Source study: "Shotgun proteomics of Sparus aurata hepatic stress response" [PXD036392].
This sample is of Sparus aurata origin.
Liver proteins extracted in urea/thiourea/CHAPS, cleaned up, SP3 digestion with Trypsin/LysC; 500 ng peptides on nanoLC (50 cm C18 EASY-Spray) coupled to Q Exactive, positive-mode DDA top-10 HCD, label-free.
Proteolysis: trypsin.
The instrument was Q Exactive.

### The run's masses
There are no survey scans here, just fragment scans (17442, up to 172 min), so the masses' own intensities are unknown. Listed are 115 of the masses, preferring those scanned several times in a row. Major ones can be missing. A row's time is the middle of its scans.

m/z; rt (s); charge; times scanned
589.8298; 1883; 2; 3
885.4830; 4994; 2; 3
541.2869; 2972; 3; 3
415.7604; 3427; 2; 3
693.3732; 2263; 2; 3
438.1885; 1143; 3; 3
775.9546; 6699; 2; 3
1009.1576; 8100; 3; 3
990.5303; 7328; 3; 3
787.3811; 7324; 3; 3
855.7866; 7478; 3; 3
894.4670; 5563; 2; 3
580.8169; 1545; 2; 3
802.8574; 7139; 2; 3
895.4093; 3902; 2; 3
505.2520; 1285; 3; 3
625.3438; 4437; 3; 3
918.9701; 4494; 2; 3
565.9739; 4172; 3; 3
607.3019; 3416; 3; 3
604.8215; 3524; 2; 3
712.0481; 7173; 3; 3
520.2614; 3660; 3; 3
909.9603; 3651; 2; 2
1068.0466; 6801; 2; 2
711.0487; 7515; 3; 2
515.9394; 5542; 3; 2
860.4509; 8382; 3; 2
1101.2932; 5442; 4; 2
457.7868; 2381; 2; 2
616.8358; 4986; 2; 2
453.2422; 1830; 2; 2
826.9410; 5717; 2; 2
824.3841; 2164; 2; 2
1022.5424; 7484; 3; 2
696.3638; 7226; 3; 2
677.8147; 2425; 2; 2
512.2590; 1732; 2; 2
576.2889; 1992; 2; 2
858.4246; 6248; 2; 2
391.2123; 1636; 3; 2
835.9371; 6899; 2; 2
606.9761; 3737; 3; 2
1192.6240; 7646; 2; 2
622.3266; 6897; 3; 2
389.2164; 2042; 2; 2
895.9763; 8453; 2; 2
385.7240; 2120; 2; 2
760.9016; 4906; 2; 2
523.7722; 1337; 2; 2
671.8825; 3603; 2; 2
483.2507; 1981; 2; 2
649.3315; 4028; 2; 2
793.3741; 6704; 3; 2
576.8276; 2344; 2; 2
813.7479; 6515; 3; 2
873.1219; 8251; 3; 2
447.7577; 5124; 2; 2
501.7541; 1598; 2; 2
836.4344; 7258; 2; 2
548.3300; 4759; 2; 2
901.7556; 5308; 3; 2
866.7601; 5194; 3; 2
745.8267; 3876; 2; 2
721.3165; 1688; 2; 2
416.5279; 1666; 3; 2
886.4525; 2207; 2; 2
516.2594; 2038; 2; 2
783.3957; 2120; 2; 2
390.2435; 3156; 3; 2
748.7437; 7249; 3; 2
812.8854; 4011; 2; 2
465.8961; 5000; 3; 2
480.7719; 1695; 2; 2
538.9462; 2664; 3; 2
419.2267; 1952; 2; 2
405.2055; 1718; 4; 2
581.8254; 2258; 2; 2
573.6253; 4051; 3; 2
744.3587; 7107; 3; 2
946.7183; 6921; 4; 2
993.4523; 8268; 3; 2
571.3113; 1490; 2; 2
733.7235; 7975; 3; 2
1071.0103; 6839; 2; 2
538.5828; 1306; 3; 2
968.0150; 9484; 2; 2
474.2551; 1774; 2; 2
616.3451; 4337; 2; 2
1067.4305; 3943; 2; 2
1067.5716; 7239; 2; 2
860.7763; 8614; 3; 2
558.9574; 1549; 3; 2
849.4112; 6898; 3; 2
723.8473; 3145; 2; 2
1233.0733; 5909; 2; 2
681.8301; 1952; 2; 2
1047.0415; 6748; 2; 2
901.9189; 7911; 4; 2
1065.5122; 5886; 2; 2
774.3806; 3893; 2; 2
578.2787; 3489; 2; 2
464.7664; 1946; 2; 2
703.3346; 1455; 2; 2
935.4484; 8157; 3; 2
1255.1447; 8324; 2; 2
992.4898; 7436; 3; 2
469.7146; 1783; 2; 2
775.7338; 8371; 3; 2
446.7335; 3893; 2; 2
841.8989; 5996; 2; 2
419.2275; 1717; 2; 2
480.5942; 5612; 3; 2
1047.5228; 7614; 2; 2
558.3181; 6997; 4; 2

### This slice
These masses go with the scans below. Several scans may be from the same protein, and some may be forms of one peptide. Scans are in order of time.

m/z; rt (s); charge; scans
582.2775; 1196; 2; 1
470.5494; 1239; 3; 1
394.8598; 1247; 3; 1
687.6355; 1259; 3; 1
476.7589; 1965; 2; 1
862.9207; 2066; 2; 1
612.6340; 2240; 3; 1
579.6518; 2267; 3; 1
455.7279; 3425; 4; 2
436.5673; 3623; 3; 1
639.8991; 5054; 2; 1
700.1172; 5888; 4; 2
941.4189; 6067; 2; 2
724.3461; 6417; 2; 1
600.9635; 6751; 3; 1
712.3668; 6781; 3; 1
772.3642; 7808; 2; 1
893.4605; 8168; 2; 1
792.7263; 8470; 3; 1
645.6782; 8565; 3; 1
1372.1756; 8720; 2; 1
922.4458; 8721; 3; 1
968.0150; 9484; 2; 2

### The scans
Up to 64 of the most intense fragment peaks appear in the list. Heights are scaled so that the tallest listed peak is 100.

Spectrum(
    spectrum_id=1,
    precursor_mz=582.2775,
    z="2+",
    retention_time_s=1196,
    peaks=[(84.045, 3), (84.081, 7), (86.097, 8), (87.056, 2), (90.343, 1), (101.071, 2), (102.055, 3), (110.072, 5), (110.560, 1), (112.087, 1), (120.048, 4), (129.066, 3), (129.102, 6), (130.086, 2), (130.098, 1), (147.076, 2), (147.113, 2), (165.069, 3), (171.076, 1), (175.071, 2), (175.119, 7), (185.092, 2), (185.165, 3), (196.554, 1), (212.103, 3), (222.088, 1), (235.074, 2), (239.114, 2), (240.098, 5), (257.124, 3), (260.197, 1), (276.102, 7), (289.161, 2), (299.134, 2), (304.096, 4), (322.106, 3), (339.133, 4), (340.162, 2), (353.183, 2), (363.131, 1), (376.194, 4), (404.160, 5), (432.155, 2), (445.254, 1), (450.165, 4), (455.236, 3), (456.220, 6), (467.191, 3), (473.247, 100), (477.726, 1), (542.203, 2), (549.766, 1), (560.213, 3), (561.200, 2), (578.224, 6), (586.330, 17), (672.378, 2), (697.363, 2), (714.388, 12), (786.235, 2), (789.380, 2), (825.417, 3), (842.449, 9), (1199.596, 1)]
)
Peptide candidates:
1. SSM(ox)QQIPSNR - 99%
Protein: Keratin 18b (LOC115584132, A0A671XAV3) (or a close relative)
Annotated peaks: 175.119 -> y1 | 289.161 -> y2 | 376.194 -> y3 | 473.247 -> y4 | 586.330 -> y5 | 714.388 -> y6 | 842.449 -> y7 | 175.071 -> b2 | 322.106 -> b3 | 450.165 -> b4 | 578.224 -> b5 | 455.236 -> y4-18 | 456.220 -> y4-17 | 697.363 -> y6-17 | 825.417 -> y7-17 | 304.096 -> b3-18 | 432.155 -> b4-18 | 560.213 -> b5-18 | 561.200 -> b5-17 | 147.076 -> a2 | 185.092 -> int. PS | 235.074 -> int. SM(ox) | 257.124 -> int. QQ | 276.102 -> int. M(ox)Q | 299.134 -> int. PSN | 363.131 -> int. SM(ox)Q | 404.160 -> int. M(ox)QQ | 84.045 -> Imm-Q-17 | 86.097 -> Imm-L/I | 87.056 -> Imm-N | 101.071 -> Imm-Q | 112.087 -> Imm-R-17

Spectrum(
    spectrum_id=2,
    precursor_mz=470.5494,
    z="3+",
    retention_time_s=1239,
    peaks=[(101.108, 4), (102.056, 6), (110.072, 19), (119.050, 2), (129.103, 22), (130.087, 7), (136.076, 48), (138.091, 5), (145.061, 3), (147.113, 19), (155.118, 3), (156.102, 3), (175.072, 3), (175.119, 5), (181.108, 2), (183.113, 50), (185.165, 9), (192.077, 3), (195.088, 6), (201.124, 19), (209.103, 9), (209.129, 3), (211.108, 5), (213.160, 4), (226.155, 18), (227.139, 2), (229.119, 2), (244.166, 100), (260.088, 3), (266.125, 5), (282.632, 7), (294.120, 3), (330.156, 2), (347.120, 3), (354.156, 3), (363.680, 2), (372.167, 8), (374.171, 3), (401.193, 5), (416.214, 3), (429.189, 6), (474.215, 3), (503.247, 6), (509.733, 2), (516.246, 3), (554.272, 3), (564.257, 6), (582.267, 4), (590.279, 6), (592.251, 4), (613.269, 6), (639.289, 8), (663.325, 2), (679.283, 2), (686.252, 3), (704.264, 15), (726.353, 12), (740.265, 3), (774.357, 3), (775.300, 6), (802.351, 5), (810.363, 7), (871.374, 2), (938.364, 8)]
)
Peptide candidates:
1. EVYAHGYSSGDPK - 99%
Protein: Glutathione S-transferase 3, mitochondrial (MGST3, A0A671W1S7)
Annotated peaks: 147.113 -> y1 | 244.166 -> y2 | 416.214 -> y4 | 503.247 -> y5 | 590.279 -> y6 | 810.363 -> y8 | 474.215 -> y9(2+) | 509.733 -> y10(2+) | 229.119 -> b2 | 129.103 -> y1-18 | 130.087 -> y1-17 | 226.155 -> y2-18 | 227.139 -> y2-17 | 211.108 -> b2-18 | 374.171 -> b3-18 | 582.267 -> b5-18 | 639.289 -> b6-18 | 802.351 -> b7-18 | 102.056 -> a1 | 201.124 -> a2 | 145.061 -> int. SG | 175.072 -> int. SS | 181.108 -> int. AH-28 | 195.088 -> int. HG | 209.103 -> int. AH | 260.088 -> int. SGD | 266.125 -> int. AHG | 347.120 -> int. SSGD | 372.167 -> int. YAH | 429.189 -> int. YAHG | 101.108 -> Imm-K | 110.072 -> Imm-H | 136.076 -> Imm-Y

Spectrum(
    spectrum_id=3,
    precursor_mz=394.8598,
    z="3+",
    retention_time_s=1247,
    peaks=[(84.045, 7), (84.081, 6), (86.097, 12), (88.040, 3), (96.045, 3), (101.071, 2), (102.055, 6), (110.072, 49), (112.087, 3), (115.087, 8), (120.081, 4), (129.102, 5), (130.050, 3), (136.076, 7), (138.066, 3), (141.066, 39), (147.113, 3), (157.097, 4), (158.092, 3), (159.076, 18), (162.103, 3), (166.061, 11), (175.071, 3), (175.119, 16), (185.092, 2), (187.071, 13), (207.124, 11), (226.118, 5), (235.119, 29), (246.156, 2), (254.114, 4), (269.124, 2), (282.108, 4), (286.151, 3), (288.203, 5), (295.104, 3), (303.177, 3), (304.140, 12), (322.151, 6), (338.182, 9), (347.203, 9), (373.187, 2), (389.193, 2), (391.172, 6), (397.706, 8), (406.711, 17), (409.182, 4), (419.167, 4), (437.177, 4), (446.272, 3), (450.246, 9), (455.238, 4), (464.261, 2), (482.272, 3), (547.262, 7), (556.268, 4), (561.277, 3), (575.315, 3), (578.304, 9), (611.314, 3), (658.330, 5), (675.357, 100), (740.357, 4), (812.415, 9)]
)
Peptide candidates:
1. ADSPHPQFQR - 99%
Protein: Cystathionine beta-synthase (CBS, A0A671XCW5)
Annotated peaks: 175.119 -> y1 | 303.177 -> y2 | 450.246 -> y3 | 578.304 -> y4 | 675.357 -> y5 | 338.182 -> y5(2+) | 812.415 -> y6 | 406.711 -> y6(2+) | 455.238 -> y7(2+) | 556.268 -> y9(2+) | 187.071 -> b2 | 158.092 -> y1-17 | 286.151 -> y2-17 | 561.277 -> y4-17 | 658.330 -> y5-17 | 547.262 -> y9-18(2+) | 159.076 -> a2 | 157.097 -> int. SP-28 | 185.092 -> int. SP | 207.124 -> int. PH-28 | 226.118 -> int. PQ | 235.119 -> int. PH | 304.140 -> int. SPH-18 | 322.151 -> int. SPH | 373.187 -> int. PQF | 437.177 -> int. DSPH | 84.045 -> Imm-Q-17 | 88.040 -> Imm-D | 101.071 -> Imm-Q | 110.072 -> Imm-H | 112.087 -> Imm-R-17 | 120.081 -> Imm-F

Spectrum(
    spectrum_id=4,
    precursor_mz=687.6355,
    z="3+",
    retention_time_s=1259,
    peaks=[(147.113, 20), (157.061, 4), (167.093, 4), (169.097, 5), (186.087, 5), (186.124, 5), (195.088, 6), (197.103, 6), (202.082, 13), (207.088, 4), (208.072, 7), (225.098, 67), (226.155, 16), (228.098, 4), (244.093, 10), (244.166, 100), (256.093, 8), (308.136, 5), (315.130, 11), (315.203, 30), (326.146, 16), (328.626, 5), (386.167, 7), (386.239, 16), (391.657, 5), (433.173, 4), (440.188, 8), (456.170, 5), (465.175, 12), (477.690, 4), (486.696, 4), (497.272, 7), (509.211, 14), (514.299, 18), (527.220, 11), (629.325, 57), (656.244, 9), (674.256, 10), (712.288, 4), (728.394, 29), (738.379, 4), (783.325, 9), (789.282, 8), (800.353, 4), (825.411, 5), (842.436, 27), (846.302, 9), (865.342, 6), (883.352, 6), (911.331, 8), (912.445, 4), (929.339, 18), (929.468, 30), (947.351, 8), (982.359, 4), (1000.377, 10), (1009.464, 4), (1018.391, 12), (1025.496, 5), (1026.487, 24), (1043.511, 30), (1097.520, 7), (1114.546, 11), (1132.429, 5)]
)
Peptide candidates:
1. SHTGGSM(ox)DGTANSNVDQAAPK - 99%
Protein: N-myc downstream regulated 1a (NDRG1, A0A671YEM3)
Annotated peaks: 147.113 -> y1 | 244.166 -> y2 | 315.203 -> y3 | 386.239 -> y4 | 514.299 -> y5 | 629.325 -> y6 | 728.394 -> y7 | 842.436 -> y8 | 929.468 -> y9 | 1043.511 -> y10 | 1114.546 -> y11 | 225.098 -> b2 | 326.146 -> b3 | 440.188 -> b5 | 527.220 -> b6 | 674.256 -> b7 | 789.282 -> b8 | 846.302 -> b9 | 947.351 -> b10 | 1018.391 -> b11 | 1132.429 -> b12 | 226.155 -> y2-18 | 497.272 -> y5-17 | 825.411 -> y8-17 | 912.445 -> y9-17 | 1025.496 -> y10-18 | 1026.487 -> y10-17 | 1097.520 -> y11-17 | 207.088 -> b2-18 | 308.136 -> b3-18 | 509.211 -> b6-18 | 656.244 -> b7-18 | 328.626 -> b7-18(2+) | 883.352 -> b10-64 | 929.339 -> b10-18 | 465.175 -> b10-18(2+) | 1000.377 -> b11-18 | 865.342 -> b18-17(2+) | 197.103 -> a2 | 169.097 -> int. AP | 186.087 -> int. AN | 202.082 -> int. NS | 244.093 -> int. DQ | 315.130 -> int. DQA | 386.167 -> int. DQAA

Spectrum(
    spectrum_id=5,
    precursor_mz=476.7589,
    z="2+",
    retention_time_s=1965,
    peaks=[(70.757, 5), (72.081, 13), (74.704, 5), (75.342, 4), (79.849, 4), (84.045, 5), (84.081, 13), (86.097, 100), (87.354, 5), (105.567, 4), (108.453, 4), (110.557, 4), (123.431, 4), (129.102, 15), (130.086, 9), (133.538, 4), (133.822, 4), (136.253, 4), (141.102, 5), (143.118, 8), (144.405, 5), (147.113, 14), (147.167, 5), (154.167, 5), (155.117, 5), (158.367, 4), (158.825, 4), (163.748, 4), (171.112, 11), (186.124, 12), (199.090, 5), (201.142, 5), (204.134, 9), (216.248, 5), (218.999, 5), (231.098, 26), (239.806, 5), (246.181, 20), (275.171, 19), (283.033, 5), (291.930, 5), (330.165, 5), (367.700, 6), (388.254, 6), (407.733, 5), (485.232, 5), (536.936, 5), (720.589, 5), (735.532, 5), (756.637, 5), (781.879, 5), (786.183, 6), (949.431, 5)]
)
Peptide candidates:
1. LGSGSYLAGK - 99%
Protein: Glutathione S-transferase rho (LOC115578778, A0A671U177)
Annotated peaks: 147.113 -> y1 | 204.134 -> y2 | 275.171 -> y3 | 388.254 -> y4 | 171.112 -> b2 | 129.102 -> y1-18 | 130.086 -> y1-17 | 186.124 -> y2-18 | 143.118 -> a2 | 84.081 -> Imm-K-17 | 86.097 -> Imm-L/I

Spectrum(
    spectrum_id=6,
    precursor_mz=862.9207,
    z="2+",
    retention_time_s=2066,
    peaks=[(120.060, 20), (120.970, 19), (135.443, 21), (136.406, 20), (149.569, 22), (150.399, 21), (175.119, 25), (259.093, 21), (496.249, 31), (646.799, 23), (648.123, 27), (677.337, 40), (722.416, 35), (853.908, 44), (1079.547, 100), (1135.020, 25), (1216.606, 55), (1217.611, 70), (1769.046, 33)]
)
Peptide candidates:
1. EEIHHNQDLIGTYR - 99%
Protein: N-myc downstream regulated 1a (NDRG1, A0A671YEM3)
Annotated peaks: 175.119 -> y1 | 496.249 -> y4 | 722.416 -> y6 | 1079.547 -> y9 | 1216.606 -> y10 | 677.337 -> y11(2+) | 259.093 -> b2 | 853.908 -> precursor-18(2+) | 1217.611 -> y10 isotope

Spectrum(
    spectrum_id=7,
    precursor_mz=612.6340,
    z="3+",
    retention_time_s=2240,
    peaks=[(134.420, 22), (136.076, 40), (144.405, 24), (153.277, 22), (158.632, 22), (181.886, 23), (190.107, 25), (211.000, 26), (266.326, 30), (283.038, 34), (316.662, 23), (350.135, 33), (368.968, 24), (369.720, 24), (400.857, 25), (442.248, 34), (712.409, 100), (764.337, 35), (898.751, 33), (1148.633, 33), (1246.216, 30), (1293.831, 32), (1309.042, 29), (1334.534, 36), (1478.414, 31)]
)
Peptide candidates:
1. REYWENVM(ox)PASGRPK - 60%
Protein: Betaine homocysteine methyltransferase (BHMT, Q1KMD2), if the peptide is right
Annotated peaks: 712.409 -> y7 | 764.337 -> b5 | 136.076 -> Imm-Y

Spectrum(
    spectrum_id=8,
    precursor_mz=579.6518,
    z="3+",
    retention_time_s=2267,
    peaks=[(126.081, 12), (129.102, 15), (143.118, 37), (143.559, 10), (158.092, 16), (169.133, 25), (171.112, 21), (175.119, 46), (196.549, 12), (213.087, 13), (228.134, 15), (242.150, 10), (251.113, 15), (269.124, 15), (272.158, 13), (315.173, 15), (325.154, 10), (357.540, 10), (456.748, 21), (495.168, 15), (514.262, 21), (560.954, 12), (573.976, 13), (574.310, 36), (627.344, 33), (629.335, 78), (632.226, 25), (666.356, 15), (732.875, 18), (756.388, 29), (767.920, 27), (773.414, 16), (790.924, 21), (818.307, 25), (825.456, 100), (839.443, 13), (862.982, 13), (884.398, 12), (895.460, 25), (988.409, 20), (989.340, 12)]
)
Peptide candidates:
1. RDLEIERPVPGSNVR - 99%
Protein: N-myc downstream regulated 1a (NDRG1, A0A671YEM3)
Annotated peaks: 175.119 -> y1 | 629.335 -> y6 | 315.173 -> y6(2+) | 825.456 -> y8 | 790.924 -> y14(2+) | 514.262 -> b4 | 627.344 -> b5 | 756.388 -> b6 | 456.748 -> b7(2+) | 158.092 -> y1-17 | 895.460 -> b7-17 | 666.356 -> b12-18(2+) | 573.976 -> precursor-17(3+)

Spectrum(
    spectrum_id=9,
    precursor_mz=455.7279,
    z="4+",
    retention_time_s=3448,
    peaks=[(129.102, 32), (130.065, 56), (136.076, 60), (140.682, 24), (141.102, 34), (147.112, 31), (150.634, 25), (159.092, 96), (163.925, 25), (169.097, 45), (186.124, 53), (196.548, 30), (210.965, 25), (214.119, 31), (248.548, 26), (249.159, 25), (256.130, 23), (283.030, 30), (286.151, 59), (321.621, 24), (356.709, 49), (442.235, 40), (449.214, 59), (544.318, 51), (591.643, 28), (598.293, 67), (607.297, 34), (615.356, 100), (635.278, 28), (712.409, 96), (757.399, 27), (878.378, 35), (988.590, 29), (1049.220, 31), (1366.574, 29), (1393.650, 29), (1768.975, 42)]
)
Peptide candidates:
1. REYWENVMPASGRPK - 99%
Protein: Betaine homocysteine methyltransferase (BHMT, Q1KMD2)
Annotated peaks: 147.112 -> y1 | 544.318 -> y5 | 615.356 -> y6 | 712.409 -> y7 | 356.709 -> y7(2+) | 286.151 -> b2 | 449.214 -> b3 | 878.378 -> b6 | 129.102 -> y1-18 | 607.297 -> precursor(3+) | 141.102 -> int. PA-28 | 169.097 -> int. PA | 186.124 -> int. NV-28 | 214.119 -> int. NV | 256.130 -> int. PAS | 136.076 -> Imm-Y | 159.092 -> Imm-W

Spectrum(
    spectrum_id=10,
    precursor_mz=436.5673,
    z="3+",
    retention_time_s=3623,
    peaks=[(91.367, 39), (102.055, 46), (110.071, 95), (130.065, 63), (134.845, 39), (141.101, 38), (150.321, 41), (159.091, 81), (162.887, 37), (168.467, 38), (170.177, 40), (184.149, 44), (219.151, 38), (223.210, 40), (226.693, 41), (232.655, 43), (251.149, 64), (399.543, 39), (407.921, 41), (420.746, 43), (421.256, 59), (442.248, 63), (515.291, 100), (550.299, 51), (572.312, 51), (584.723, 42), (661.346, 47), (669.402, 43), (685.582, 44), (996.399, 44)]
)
Peptide candidates:
1. HLAVEWGPSGVR - 90%
Protein: Peroxisomal 2,4-dienoyl-CoA reductase [(3E)-enoyl-CoA-producing] (DECR2, A0A671WMU6)
Annotated peaks: 515.291 -> y5 | 572.312 -> y6 | 251.149 -> b2 | 421.256 -> b4 | 550.299 -> b5 | 102.055 -> Imm-E | 110.071 -> Imm-H | 159.091 -> Imm-W

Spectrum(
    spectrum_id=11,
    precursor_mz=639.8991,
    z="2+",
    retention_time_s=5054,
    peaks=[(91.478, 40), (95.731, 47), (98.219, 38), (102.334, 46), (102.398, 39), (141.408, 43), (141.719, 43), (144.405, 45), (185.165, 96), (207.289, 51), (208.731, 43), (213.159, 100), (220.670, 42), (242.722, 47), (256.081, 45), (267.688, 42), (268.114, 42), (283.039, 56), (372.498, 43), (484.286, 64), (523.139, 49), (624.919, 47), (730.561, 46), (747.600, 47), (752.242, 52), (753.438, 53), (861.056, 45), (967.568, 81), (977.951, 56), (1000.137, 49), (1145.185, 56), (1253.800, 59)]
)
Peptide candidates:
1. VLVTLLHSLQR - 90%
Protein: Acetyl-CoA acetyltransferase 2 (ACAT2, A0A671V261)
Annotated peaks: 753.438 -> y6 | 967.568 -> y8 | 484.286 -> y8(2+) | 213.159 -> b2 | 185.165 -> a2

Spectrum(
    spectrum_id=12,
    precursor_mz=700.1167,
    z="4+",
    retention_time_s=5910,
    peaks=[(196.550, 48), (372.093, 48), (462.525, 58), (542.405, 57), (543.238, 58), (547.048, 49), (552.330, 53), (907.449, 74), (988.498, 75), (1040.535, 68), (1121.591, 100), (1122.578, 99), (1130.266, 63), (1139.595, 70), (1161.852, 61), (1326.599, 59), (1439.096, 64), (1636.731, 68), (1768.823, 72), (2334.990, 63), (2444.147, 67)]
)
Peptide candidates:
1. AAVKPEEVSEVIMGHVLTAGHGQNPAR - 60%
Protein: Acetyl-CoA acetyltransferase 2 (ACAT2, A0A671V261), if the peptide is right
Annotated peaks: 907.449 -> y9 | 1121.591 -> y11 | 1040.535 -> b10 | 1139.595 -> b11 | 1122.578 -> b11-17

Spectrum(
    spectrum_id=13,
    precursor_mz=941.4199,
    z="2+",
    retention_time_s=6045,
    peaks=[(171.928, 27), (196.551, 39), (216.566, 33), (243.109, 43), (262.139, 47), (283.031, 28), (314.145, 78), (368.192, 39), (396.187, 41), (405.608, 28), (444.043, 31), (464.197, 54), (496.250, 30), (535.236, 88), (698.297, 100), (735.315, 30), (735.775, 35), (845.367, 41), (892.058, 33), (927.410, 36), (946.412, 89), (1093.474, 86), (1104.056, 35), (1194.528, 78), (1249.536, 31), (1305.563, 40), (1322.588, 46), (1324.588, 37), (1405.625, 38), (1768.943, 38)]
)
Peptide candidates:
1. AGANVM(ox)QTFTFYASDDK - 99%
Protein: Betaine homocysteine methyltransferase (BHMT, Q1KMD2)
Annotated peaks: 262.139 -> y2 | 464.197 -> y4 | 535.236 -> y5 | 698.297 -> y6 | 845.367 -> y7 | 946.412 -> y8 | 1093.474 -> y9 | 1194.528 -> y10 | 1322.588 -> y11 | 735.315 -> y12(2+) | 314.145 -> b4 | 1305.563 -> y11-17 | 1405.625 -> y12-64 | 396.187 -> b5-17 | 496.250 -> b6-64 | 243.109 -> int. GAN

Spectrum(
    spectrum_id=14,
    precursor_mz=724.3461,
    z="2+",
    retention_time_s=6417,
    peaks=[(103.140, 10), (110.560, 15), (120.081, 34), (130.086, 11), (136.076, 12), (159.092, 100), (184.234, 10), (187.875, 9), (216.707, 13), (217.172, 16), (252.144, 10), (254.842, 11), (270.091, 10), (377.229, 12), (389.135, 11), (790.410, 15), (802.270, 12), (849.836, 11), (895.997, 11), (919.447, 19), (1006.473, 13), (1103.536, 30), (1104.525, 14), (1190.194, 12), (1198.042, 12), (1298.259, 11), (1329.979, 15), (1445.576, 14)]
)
Peptide candidates:
1. ASWPSEWLQDTK - 90%
Protein: a variant or close relative of Glutathione S-transferase rho (LOC115578778, A0A671U177)
Annotated peaks: 790.410 -> y6 | 919.447 -> y7 | 1006.473 -> y8 | 1103.536 -> y9 | 130.086 -> y1-17 | 159.092 -> Imm-W

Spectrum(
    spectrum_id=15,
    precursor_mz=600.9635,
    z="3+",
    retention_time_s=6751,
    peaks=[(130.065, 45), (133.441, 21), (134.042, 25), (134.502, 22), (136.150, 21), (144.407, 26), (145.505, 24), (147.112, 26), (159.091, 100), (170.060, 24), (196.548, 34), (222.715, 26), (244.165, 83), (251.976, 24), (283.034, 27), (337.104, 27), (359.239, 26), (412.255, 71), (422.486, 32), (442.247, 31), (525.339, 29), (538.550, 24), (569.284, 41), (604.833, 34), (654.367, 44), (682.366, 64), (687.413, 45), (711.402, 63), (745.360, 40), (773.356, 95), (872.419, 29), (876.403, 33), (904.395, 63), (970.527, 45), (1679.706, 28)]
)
Peptide candidates:
1. TREAWEMWADIPAPK - 99%
Protein: aldehyde dehydrogenase (NAD(+)) (ALDH7A1, A0A671URL5)
Annotated peaks: 147.112 -> y1 | 244.165 -> y2 | 412.255 -> y4 | 525.339 -> y5 | 711.402 -> y7 | 773.356 -> b6 | 904.395 -> b7 | 745.360 -> a6 | 876.403 -> a7 | 159.091 -> Imm-W

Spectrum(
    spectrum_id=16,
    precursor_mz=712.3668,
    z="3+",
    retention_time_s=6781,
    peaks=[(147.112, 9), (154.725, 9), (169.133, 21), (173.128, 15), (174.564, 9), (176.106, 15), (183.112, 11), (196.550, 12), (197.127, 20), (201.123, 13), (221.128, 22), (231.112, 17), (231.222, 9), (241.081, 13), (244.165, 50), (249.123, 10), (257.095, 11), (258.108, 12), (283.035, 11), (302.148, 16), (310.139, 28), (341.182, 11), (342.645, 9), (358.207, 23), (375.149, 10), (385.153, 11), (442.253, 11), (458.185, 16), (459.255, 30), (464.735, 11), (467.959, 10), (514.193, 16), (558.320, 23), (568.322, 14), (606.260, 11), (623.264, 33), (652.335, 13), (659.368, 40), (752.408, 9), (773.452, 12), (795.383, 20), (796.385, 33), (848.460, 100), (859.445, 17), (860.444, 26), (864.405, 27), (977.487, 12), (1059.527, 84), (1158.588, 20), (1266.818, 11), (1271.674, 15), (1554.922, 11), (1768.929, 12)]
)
Peptide candidates:
1. FTASTDIQIVGDDLTVTNPK - 99%
Protein: Beta-enolase (ENO3, A0A671TWN1)
Annotated peaks: 147.112 -> y1 | 244.165 -> y2 | 358.207 -> y3 | 459.255 -> y4 | 558.320 -> y5 | 659.368 -> y6 | 1059.527 -> y10 | 1158.588 -> y11 | 1271.674 -> y12 | 249.123 -> b2 | 623.264 -> b6 | 864.405 -> b8 | 977.487 -> b9 | 341.182 -> y3-17 | 231.112 -> b2-18 | 302.148 -> b3-18 | 221.128 -> a2 | 173.128 -> int. TV-28 | 183.112 -> int. TV-18 | 201.123 -> int. TV | 375.149 -> int. ASTD

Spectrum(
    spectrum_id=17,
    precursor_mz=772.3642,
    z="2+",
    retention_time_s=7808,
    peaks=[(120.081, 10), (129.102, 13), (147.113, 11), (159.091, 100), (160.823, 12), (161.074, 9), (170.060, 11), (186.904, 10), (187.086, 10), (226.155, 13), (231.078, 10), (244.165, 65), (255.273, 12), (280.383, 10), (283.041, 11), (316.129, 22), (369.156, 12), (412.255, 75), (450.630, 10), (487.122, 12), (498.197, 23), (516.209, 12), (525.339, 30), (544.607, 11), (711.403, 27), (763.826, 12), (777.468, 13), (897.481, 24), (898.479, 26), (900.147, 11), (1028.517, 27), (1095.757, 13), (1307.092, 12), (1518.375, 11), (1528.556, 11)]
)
Compared with scan 15, the neutral mass is about 257.15 Da lighter. The peaks in common include scan 15's y1, y2, y4, y5 and y7. Moved by the same mass: scan 15's b6 to 516.209 (b4 here).
Peptide candidates:
1. EAWEMWADIPAPK - 98%
Protein: aldehyde dehydrogenase (NAD(+)) (ALDH7A1, A0A671URL5)
Annotated peaks: 147.113 -> y1 | 244.165 -> y2 | 412.255 -> y4 | 525.339 -> y5 | 711.403 -> y7 | 897.481 -> y8 | 1028.517 -> y9 | 516.209 -> b4 | 129.102 -> y1-18 | 226.155 -> y2-18 | 369.156 -> b3-18 | 498.197 -> b4-18 | 316.129 -> int. WE | 159.091 -> Imm-W | 898.479 -> y8 isotope

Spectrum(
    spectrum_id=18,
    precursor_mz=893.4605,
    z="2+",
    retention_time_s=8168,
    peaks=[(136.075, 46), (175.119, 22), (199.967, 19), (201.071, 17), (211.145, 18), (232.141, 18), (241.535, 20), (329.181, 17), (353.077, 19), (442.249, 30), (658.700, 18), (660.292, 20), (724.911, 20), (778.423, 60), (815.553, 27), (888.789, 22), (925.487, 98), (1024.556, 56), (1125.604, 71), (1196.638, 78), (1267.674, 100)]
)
Peptide candidates:
1. SSSSGIAATVFGATGFLGR - 90%
Protein: NADH dehydrogenase [ubiquinone] 1 alpha subcomplex subunit 9, mitochondrial (NDUFA9, A0A0F6MWZ2)
Annotated peaks: 175.119 -> y1 | 232.141 -> y2 | 778.423 -> y8 | 925.487 -> y9 | 1024.556 -> y10 | 1125.604 -> y11 | 1196.638 -> y12 | 1267.674 -> y13 | 329.181 -> int. SGIA

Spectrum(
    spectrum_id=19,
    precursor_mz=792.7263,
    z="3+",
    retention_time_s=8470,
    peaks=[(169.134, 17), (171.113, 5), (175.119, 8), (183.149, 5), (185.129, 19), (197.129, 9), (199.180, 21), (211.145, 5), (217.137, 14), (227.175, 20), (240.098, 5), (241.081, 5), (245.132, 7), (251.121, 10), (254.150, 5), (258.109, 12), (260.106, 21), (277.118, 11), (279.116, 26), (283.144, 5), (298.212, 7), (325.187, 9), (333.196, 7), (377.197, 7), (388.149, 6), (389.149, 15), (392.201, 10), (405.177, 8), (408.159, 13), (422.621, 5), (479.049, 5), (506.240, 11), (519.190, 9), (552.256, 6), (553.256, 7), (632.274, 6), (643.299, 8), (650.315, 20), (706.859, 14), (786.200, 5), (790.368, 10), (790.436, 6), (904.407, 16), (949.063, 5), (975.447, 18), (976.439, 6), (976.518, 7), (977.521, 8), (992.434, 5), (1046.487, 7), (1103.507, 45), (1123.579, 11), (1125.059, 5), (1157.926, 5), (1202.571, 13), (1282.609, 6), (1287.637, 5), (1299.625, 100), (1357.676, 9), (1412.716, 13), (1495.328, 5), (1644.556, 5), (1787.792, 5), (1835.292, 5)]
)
Peptide candidates:
1. LAMQEFMILPVGAANFHEAMR - 99%
Protein: Beta-enolase (ENO3, A0A671TWN1)
Annotated peaks: 175.119 -> y1 | 377.197 -> y3 | 506.240 -> y4 | 643.299 -> y5 | 790.368 -> y6 | 904.407 -> y7 | 975.447 -> y8 | 1046.487 -> y9 | 1103.507 -> y10 | 552.256 -> y10(2+) | 1202.571 -> y11 | 1299.625 -> y12 | 650.315 -> y12(2+) | 1412.716 -> y13 | 706.859 -> y13(2+) | 185.129 -> b2 | 1282.609 -> y12-17 | 169.134 -> int. PV-28 | 183.149 -> int. LP-28 | 197.129 -> int. PV | 199.180 -> int. IL-28 | 211.145 -> int. LP | 217.137 -> int. MI-28 | 227.175 -> int. IL | 240.098 -> int. QE-18 | 245.132 -> int. MI | 251.121 -> int. FM-28 | 254.150 -> int. PVG | 258.109 -> int. QE | 260.106 -> int. MQ | 277.118 -> int. EF | 279.116 -> int. FM | 325.187 -> int. PVGA | 389.149 -> int. MQE | 392.201 -> int. FMI | 405.177 -> int. QEF | 408.159 -> int. EFM

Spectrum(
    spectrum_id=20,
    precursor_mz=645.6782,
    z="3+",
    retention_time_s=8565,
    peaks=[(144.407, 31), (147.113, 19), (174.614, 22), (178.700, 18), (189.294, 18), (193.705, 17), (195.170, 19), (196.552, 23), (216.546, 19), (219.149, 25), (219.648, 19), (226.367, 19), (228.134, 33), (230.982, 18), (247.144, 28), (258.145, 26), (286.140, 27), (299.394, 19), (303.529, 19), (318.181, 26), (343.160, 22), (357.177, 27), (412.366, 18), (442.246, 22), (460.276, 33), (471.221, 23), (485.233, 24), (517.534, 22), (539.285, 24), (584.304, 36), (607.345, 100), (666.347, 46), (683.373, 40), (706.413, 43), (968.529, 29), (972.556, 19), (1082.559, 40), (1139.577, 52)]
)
Peptide candidates:
1. LNAGEVVIGDGGFVFALEK - 99%
Protein: Betaine homocysteine methyltransferase (BHMT, Q1KMD2)
Annotated peaks: 147.113 -> y1 | 460.276 -> y4 | 607.345 -> y5 | 706.413 -> y6 | 1139.577 -> y11 | 228.134 -> b2 | 485.233 -> b5 | 584.304 -> b6 | 683.373 -> b7 | 258.145 -> y2-18 | 666.347 -> b7-17 | 219.149 -> int. FV-28 | 247.144 -> int. FV | 286.140 -> int. GEV | 318.181 -> int. VFA | 343.160 -> int. IGDG | 357.177 -> int. AGEV

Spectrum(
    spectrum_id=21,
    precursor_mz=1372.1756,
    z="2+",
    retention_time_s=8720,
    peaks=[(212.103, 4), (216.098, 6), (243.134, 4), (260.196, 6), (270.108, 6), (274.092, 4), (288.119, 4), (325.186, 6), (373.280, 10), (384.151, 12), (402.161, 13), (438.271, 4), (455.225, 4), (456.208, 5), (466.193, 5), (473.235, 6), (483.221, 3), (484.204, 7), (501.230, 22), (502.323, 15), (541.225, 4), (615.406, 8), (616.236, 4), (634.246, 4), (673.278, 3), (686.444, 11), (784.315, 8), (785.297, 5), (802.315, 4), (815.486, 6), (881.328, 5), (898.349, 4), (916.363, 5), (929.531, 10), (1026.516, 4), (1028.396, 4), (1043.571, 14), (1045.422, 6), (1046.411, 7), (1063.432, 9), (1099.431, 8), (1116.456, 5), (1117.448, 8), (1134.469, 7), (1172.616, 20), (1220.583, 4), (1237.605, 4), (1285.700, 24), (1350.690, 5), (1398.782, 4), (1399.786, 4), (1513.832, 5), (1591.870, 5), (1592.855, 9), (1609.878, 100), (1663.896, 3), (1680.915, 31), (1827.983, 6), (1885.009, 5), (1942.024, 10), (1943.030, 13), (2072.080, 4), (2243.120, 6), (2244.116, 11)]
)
Peptide candidates:
1. DATNVGDEGGFAPNILENNEALELLK - 99%
Protein: Beta-enolase (ENO3, A0A671TWN1)
Annotated peaks: 260.196 -> y2 | 373.280 -> y3 | 502.323 -> y4 | 615.406 -> y5 | 686.444 -> y6 | 815.486 -> y7 | 929.531 -> y8 | 1043.571 -> y9 | 1172.616 -> y10 | 1285.700 -> y11 | 1398.782 -> y12 | 1609.878 -> y14 | 1680.915 -> y15 | 1827.983 -> y16 | 1885.009 -> y17 | 1942.024 -> y18 | 2243.120 -> y21 | 288.119 -> b3 | 402.161 -> b4 | 501.230 -> b5 | 673.278 -> b7 | 802.315 -> b8 | 916.363 -> b10 | 1063.432 -> b11 | 1134.469 -> b12 | 1591.870 -> y14-18 | 1592.855 -> y14-17 | 1663.896 -> y15-17 | 270.108 -> b3-18 | 384.151 -> b4-18 | 483.221 -> b5-18 | 484.204 -> b5-17 | 541.225 -> b6-17 | 784.315 -> b8-18 | 785.297 -> b8-17 | 898.349 -> b10-18 | 1045.422 -> b11-18 | 1046.411 -> b11-17 | 1116.456 -> b12-18 | 1117.448 -> b12-17 | 473.235 -> a5 | 212.103 -> int. PN | 216.098 -> int. TN | 243.134 -> int. LE | 325.186 -> int. PNI | 438.271 -> int. PNIL | 1399.786 -> y12 isotope | 1943.030 -> y18 isotope | 2244.116 -> y21 isotope

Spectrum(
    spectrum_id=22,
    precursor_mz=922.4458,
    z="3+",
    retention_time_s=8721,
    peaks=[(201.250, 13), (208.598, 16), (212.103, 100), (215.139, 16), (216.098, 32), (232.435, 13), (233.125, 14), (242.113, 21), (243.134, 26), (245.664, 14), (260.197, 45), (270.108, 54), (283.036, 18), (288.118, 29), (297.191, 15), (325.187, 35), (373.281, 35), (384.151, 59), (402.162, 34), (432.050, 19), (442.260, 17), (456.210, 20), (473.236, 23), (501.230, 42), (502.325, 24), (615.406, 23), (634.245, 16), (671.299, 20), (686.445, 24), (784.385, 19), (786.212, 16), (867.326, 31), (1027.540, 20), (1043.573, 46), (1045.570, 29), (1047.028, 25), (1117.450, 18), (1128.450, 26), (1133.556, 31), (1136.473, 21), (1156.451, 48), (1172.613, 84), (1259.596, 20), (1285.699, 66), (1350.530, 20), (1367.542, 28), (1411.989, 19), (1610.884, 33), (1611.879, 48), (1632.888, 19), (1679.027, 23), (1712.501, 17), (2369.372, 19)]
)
Relative to scan 21, the neutral mass is about 21.98 Da heavier. Shared peaks include scan 21's y2, y3, y4, y5, y6, y9, y10 and y11. Shifted by that mass: scan 21's b12 to 1156.451.
Peptide candidates:
1. DATNVGDEGGFAPNILENNEALELLK with a sodium ion in place of a proton (+21.982 Da) (unlocalised) - 90%
Protein: Beta-enolase (ENO3, A0A671TWN1)
Annotated peaks: 260.197 -> y2 | 373.281 -> y3 | 502.325 -> y4 | 615.406 -> y5 | 686.445 -> y6 | 1043.573 -> y9 | 1172.613 -> y10 | 1285.699 -> y11 | 1047.028 -> y19(2+) | 288.118 -> b3 | 402.162 -> b4 | 501.230 -> b5 | 1156.451 -> b12 | 1367.542 -> b14 | 270.108 -> b3-18 | 384.151 -> b4-18 | 1350.530 -> b14-17 | 473.236 -> a5 | 1128.450 -> a12 | 212.103 -> int. PN | 215.139 -> int. LE-28 | 216.098 -> int. TN | 243.134 -> int. LE | 325.187 -> int. PNI

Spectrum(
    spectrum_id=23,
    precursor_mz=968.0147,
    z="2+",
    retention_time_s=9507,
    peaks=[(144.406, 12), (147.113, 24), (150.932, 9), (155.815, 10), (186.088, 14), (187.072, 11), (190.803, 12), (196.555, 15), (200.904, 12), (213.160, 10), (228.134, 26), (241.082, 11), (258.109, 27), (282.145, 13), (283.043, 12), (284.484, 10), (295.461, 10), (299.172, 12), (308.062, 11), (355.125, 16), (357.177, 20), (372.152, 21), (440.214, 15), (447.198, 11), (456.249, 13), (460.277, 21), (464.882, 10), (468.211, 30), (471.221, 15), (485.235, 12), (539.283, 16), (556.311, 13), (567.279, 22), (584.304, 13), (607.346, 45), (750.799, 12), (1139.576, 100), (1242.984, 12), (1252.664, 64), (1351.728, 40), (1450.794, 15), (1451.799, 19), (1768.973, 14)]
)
The same neutral mass as scan 20, in a different charge state, but 16 min later. The peaks in common include that scan's b2, b5, b6, y1, y4, y5 and y11.
Peptide candidates:
1. LNAGEVVIGDGGFVFALEK - 99%
Protein: Betaine homocysteine methyltransferase (BHMT, Q1KMD2)
Annotated peaks: 147.113 -> y1 | 460.277 -> y4 | 607.346 -> y5 | 1139.576 -> y11 | 1252.664 -> y12 | 1351.728 -> y13 | 1450.794 -> y14 | 228.134 -> b2 | 299.172 -> b3 | 485.235 -> b5 | 584.304 -> b6 | 282.145 -> b3-17 | 468.211 -> b5-17 | 567.279 -> b6-17 | 556.311 -> a6 | 186.088 -> int. NA | 187.072 -> int. GE | 213.160 -> int. VI | 258.109 -> int. AGE | 357.177 -> int. AGEV | 372.152 -> int. NAGE | 1451.799 -> y14 isotope

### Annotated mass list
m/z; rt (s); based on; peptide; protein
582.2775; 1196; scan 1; SSM(ox)QQIPSNR; Keratin 18b (A0A671XAV3) (or a close relative)
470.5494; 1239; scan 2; EVYAHGYSSGDPK; MGST3
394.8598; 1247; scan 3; ADSPHPQFQR; CBS
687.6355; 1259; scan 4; SHTGGSM(ox)DGTANSNVDQAAPK; NDRG1
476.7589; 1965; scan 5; LGSGSYLAGK; Glutathione S-transferase rho (A0A671U177)
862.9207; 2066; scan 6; EEIHHNQDLIGTYR; NDRG1
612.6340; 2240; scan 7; REYWENVM(ox)PASGRPK (uncertain); BHMT, if the peptide is right
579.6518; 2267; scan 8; RDLEIERPVPGSNVR; NDRG1
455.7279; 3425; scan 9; REYWENVMPASGRPK; BHMT
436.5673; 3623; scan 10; HLAVEWGPSGVR; DECR2
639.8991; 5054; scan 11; VLVTLLHSLQR; ACAT2
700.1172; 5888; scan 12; AAVKPEEVSEVIMGHVLTAGHGQNPAR (uncertain); ACAT2, if the peptide is right
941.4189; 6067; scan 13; AGANVM(ox)QTFTFYASDDK; BHMT
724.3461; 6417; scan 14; ASWPSEWLQDTK; a variant or close relative of Glutathione S-transferase rho (A0A671U177)
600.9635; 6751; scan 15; TREAWEMWADIPAPK; ALDH7A1
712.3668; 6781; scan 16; FTASTDIQIVGDDLTVTNPK; ENO3
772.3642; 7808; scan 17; EAWEMWADIPAPK; ALDH7A1
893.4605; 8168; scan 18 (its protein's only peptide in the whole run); SSSSGIAATVFGATGFLGR; NDUFA9 (rests on one peptide)
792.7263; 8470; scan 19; LAMQEFMILPVGAANFHEAMR; ENO3
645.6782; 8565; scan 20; LNAGEVVIGDGGFVFALEK; BHMT
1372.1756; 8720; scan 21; DATNVGDEGGFAPNILENNEALELLK; ENO3
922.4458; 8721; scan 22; DATNVGDEGGFAPNILENNEALELLK, carrying a sodium ion in place of a proton (+21.982 Da) at an undetermined site; ENO3
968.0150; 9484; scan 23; LNAGEVVIGDGGFVFALEK; BHMT

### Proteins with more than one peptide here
- Scans 4, 6 and 8: 3 peptides of N-myc downstream regulated 1a (NDRG1, A0A671YEM3). These scans cover residues 196-209, 232-246 and 371-391 of its 397 residues.
- Scans 5 and 14: 2 peptides of Glutathione S-transferase rho (LOC115578778, A0A671U177) or of its close relatives.
- Scans 9, 13, 20 and 23: 3 peptides of Betaine homocysteine methyltransferase (BHMT, Q1KMD2). These scans cover residues 12-30, 61-77 and 342-356 of its 401 residues. Scan 7 may belong here too.
- Scans 15 and 17: 2 peptides of aldehyde dehydrogenase (NAD(+)) (ALDH7A1, A0A671URL5). These scans cover residues 86-100 of its 467 residues.
- Scans 16, 19, 21 and 22: 3 peptides of Beta-enolase (ENO3, A0A671TWN1). These scans cover residues 91-111, 131-156 and 235-254 of its 362 residues.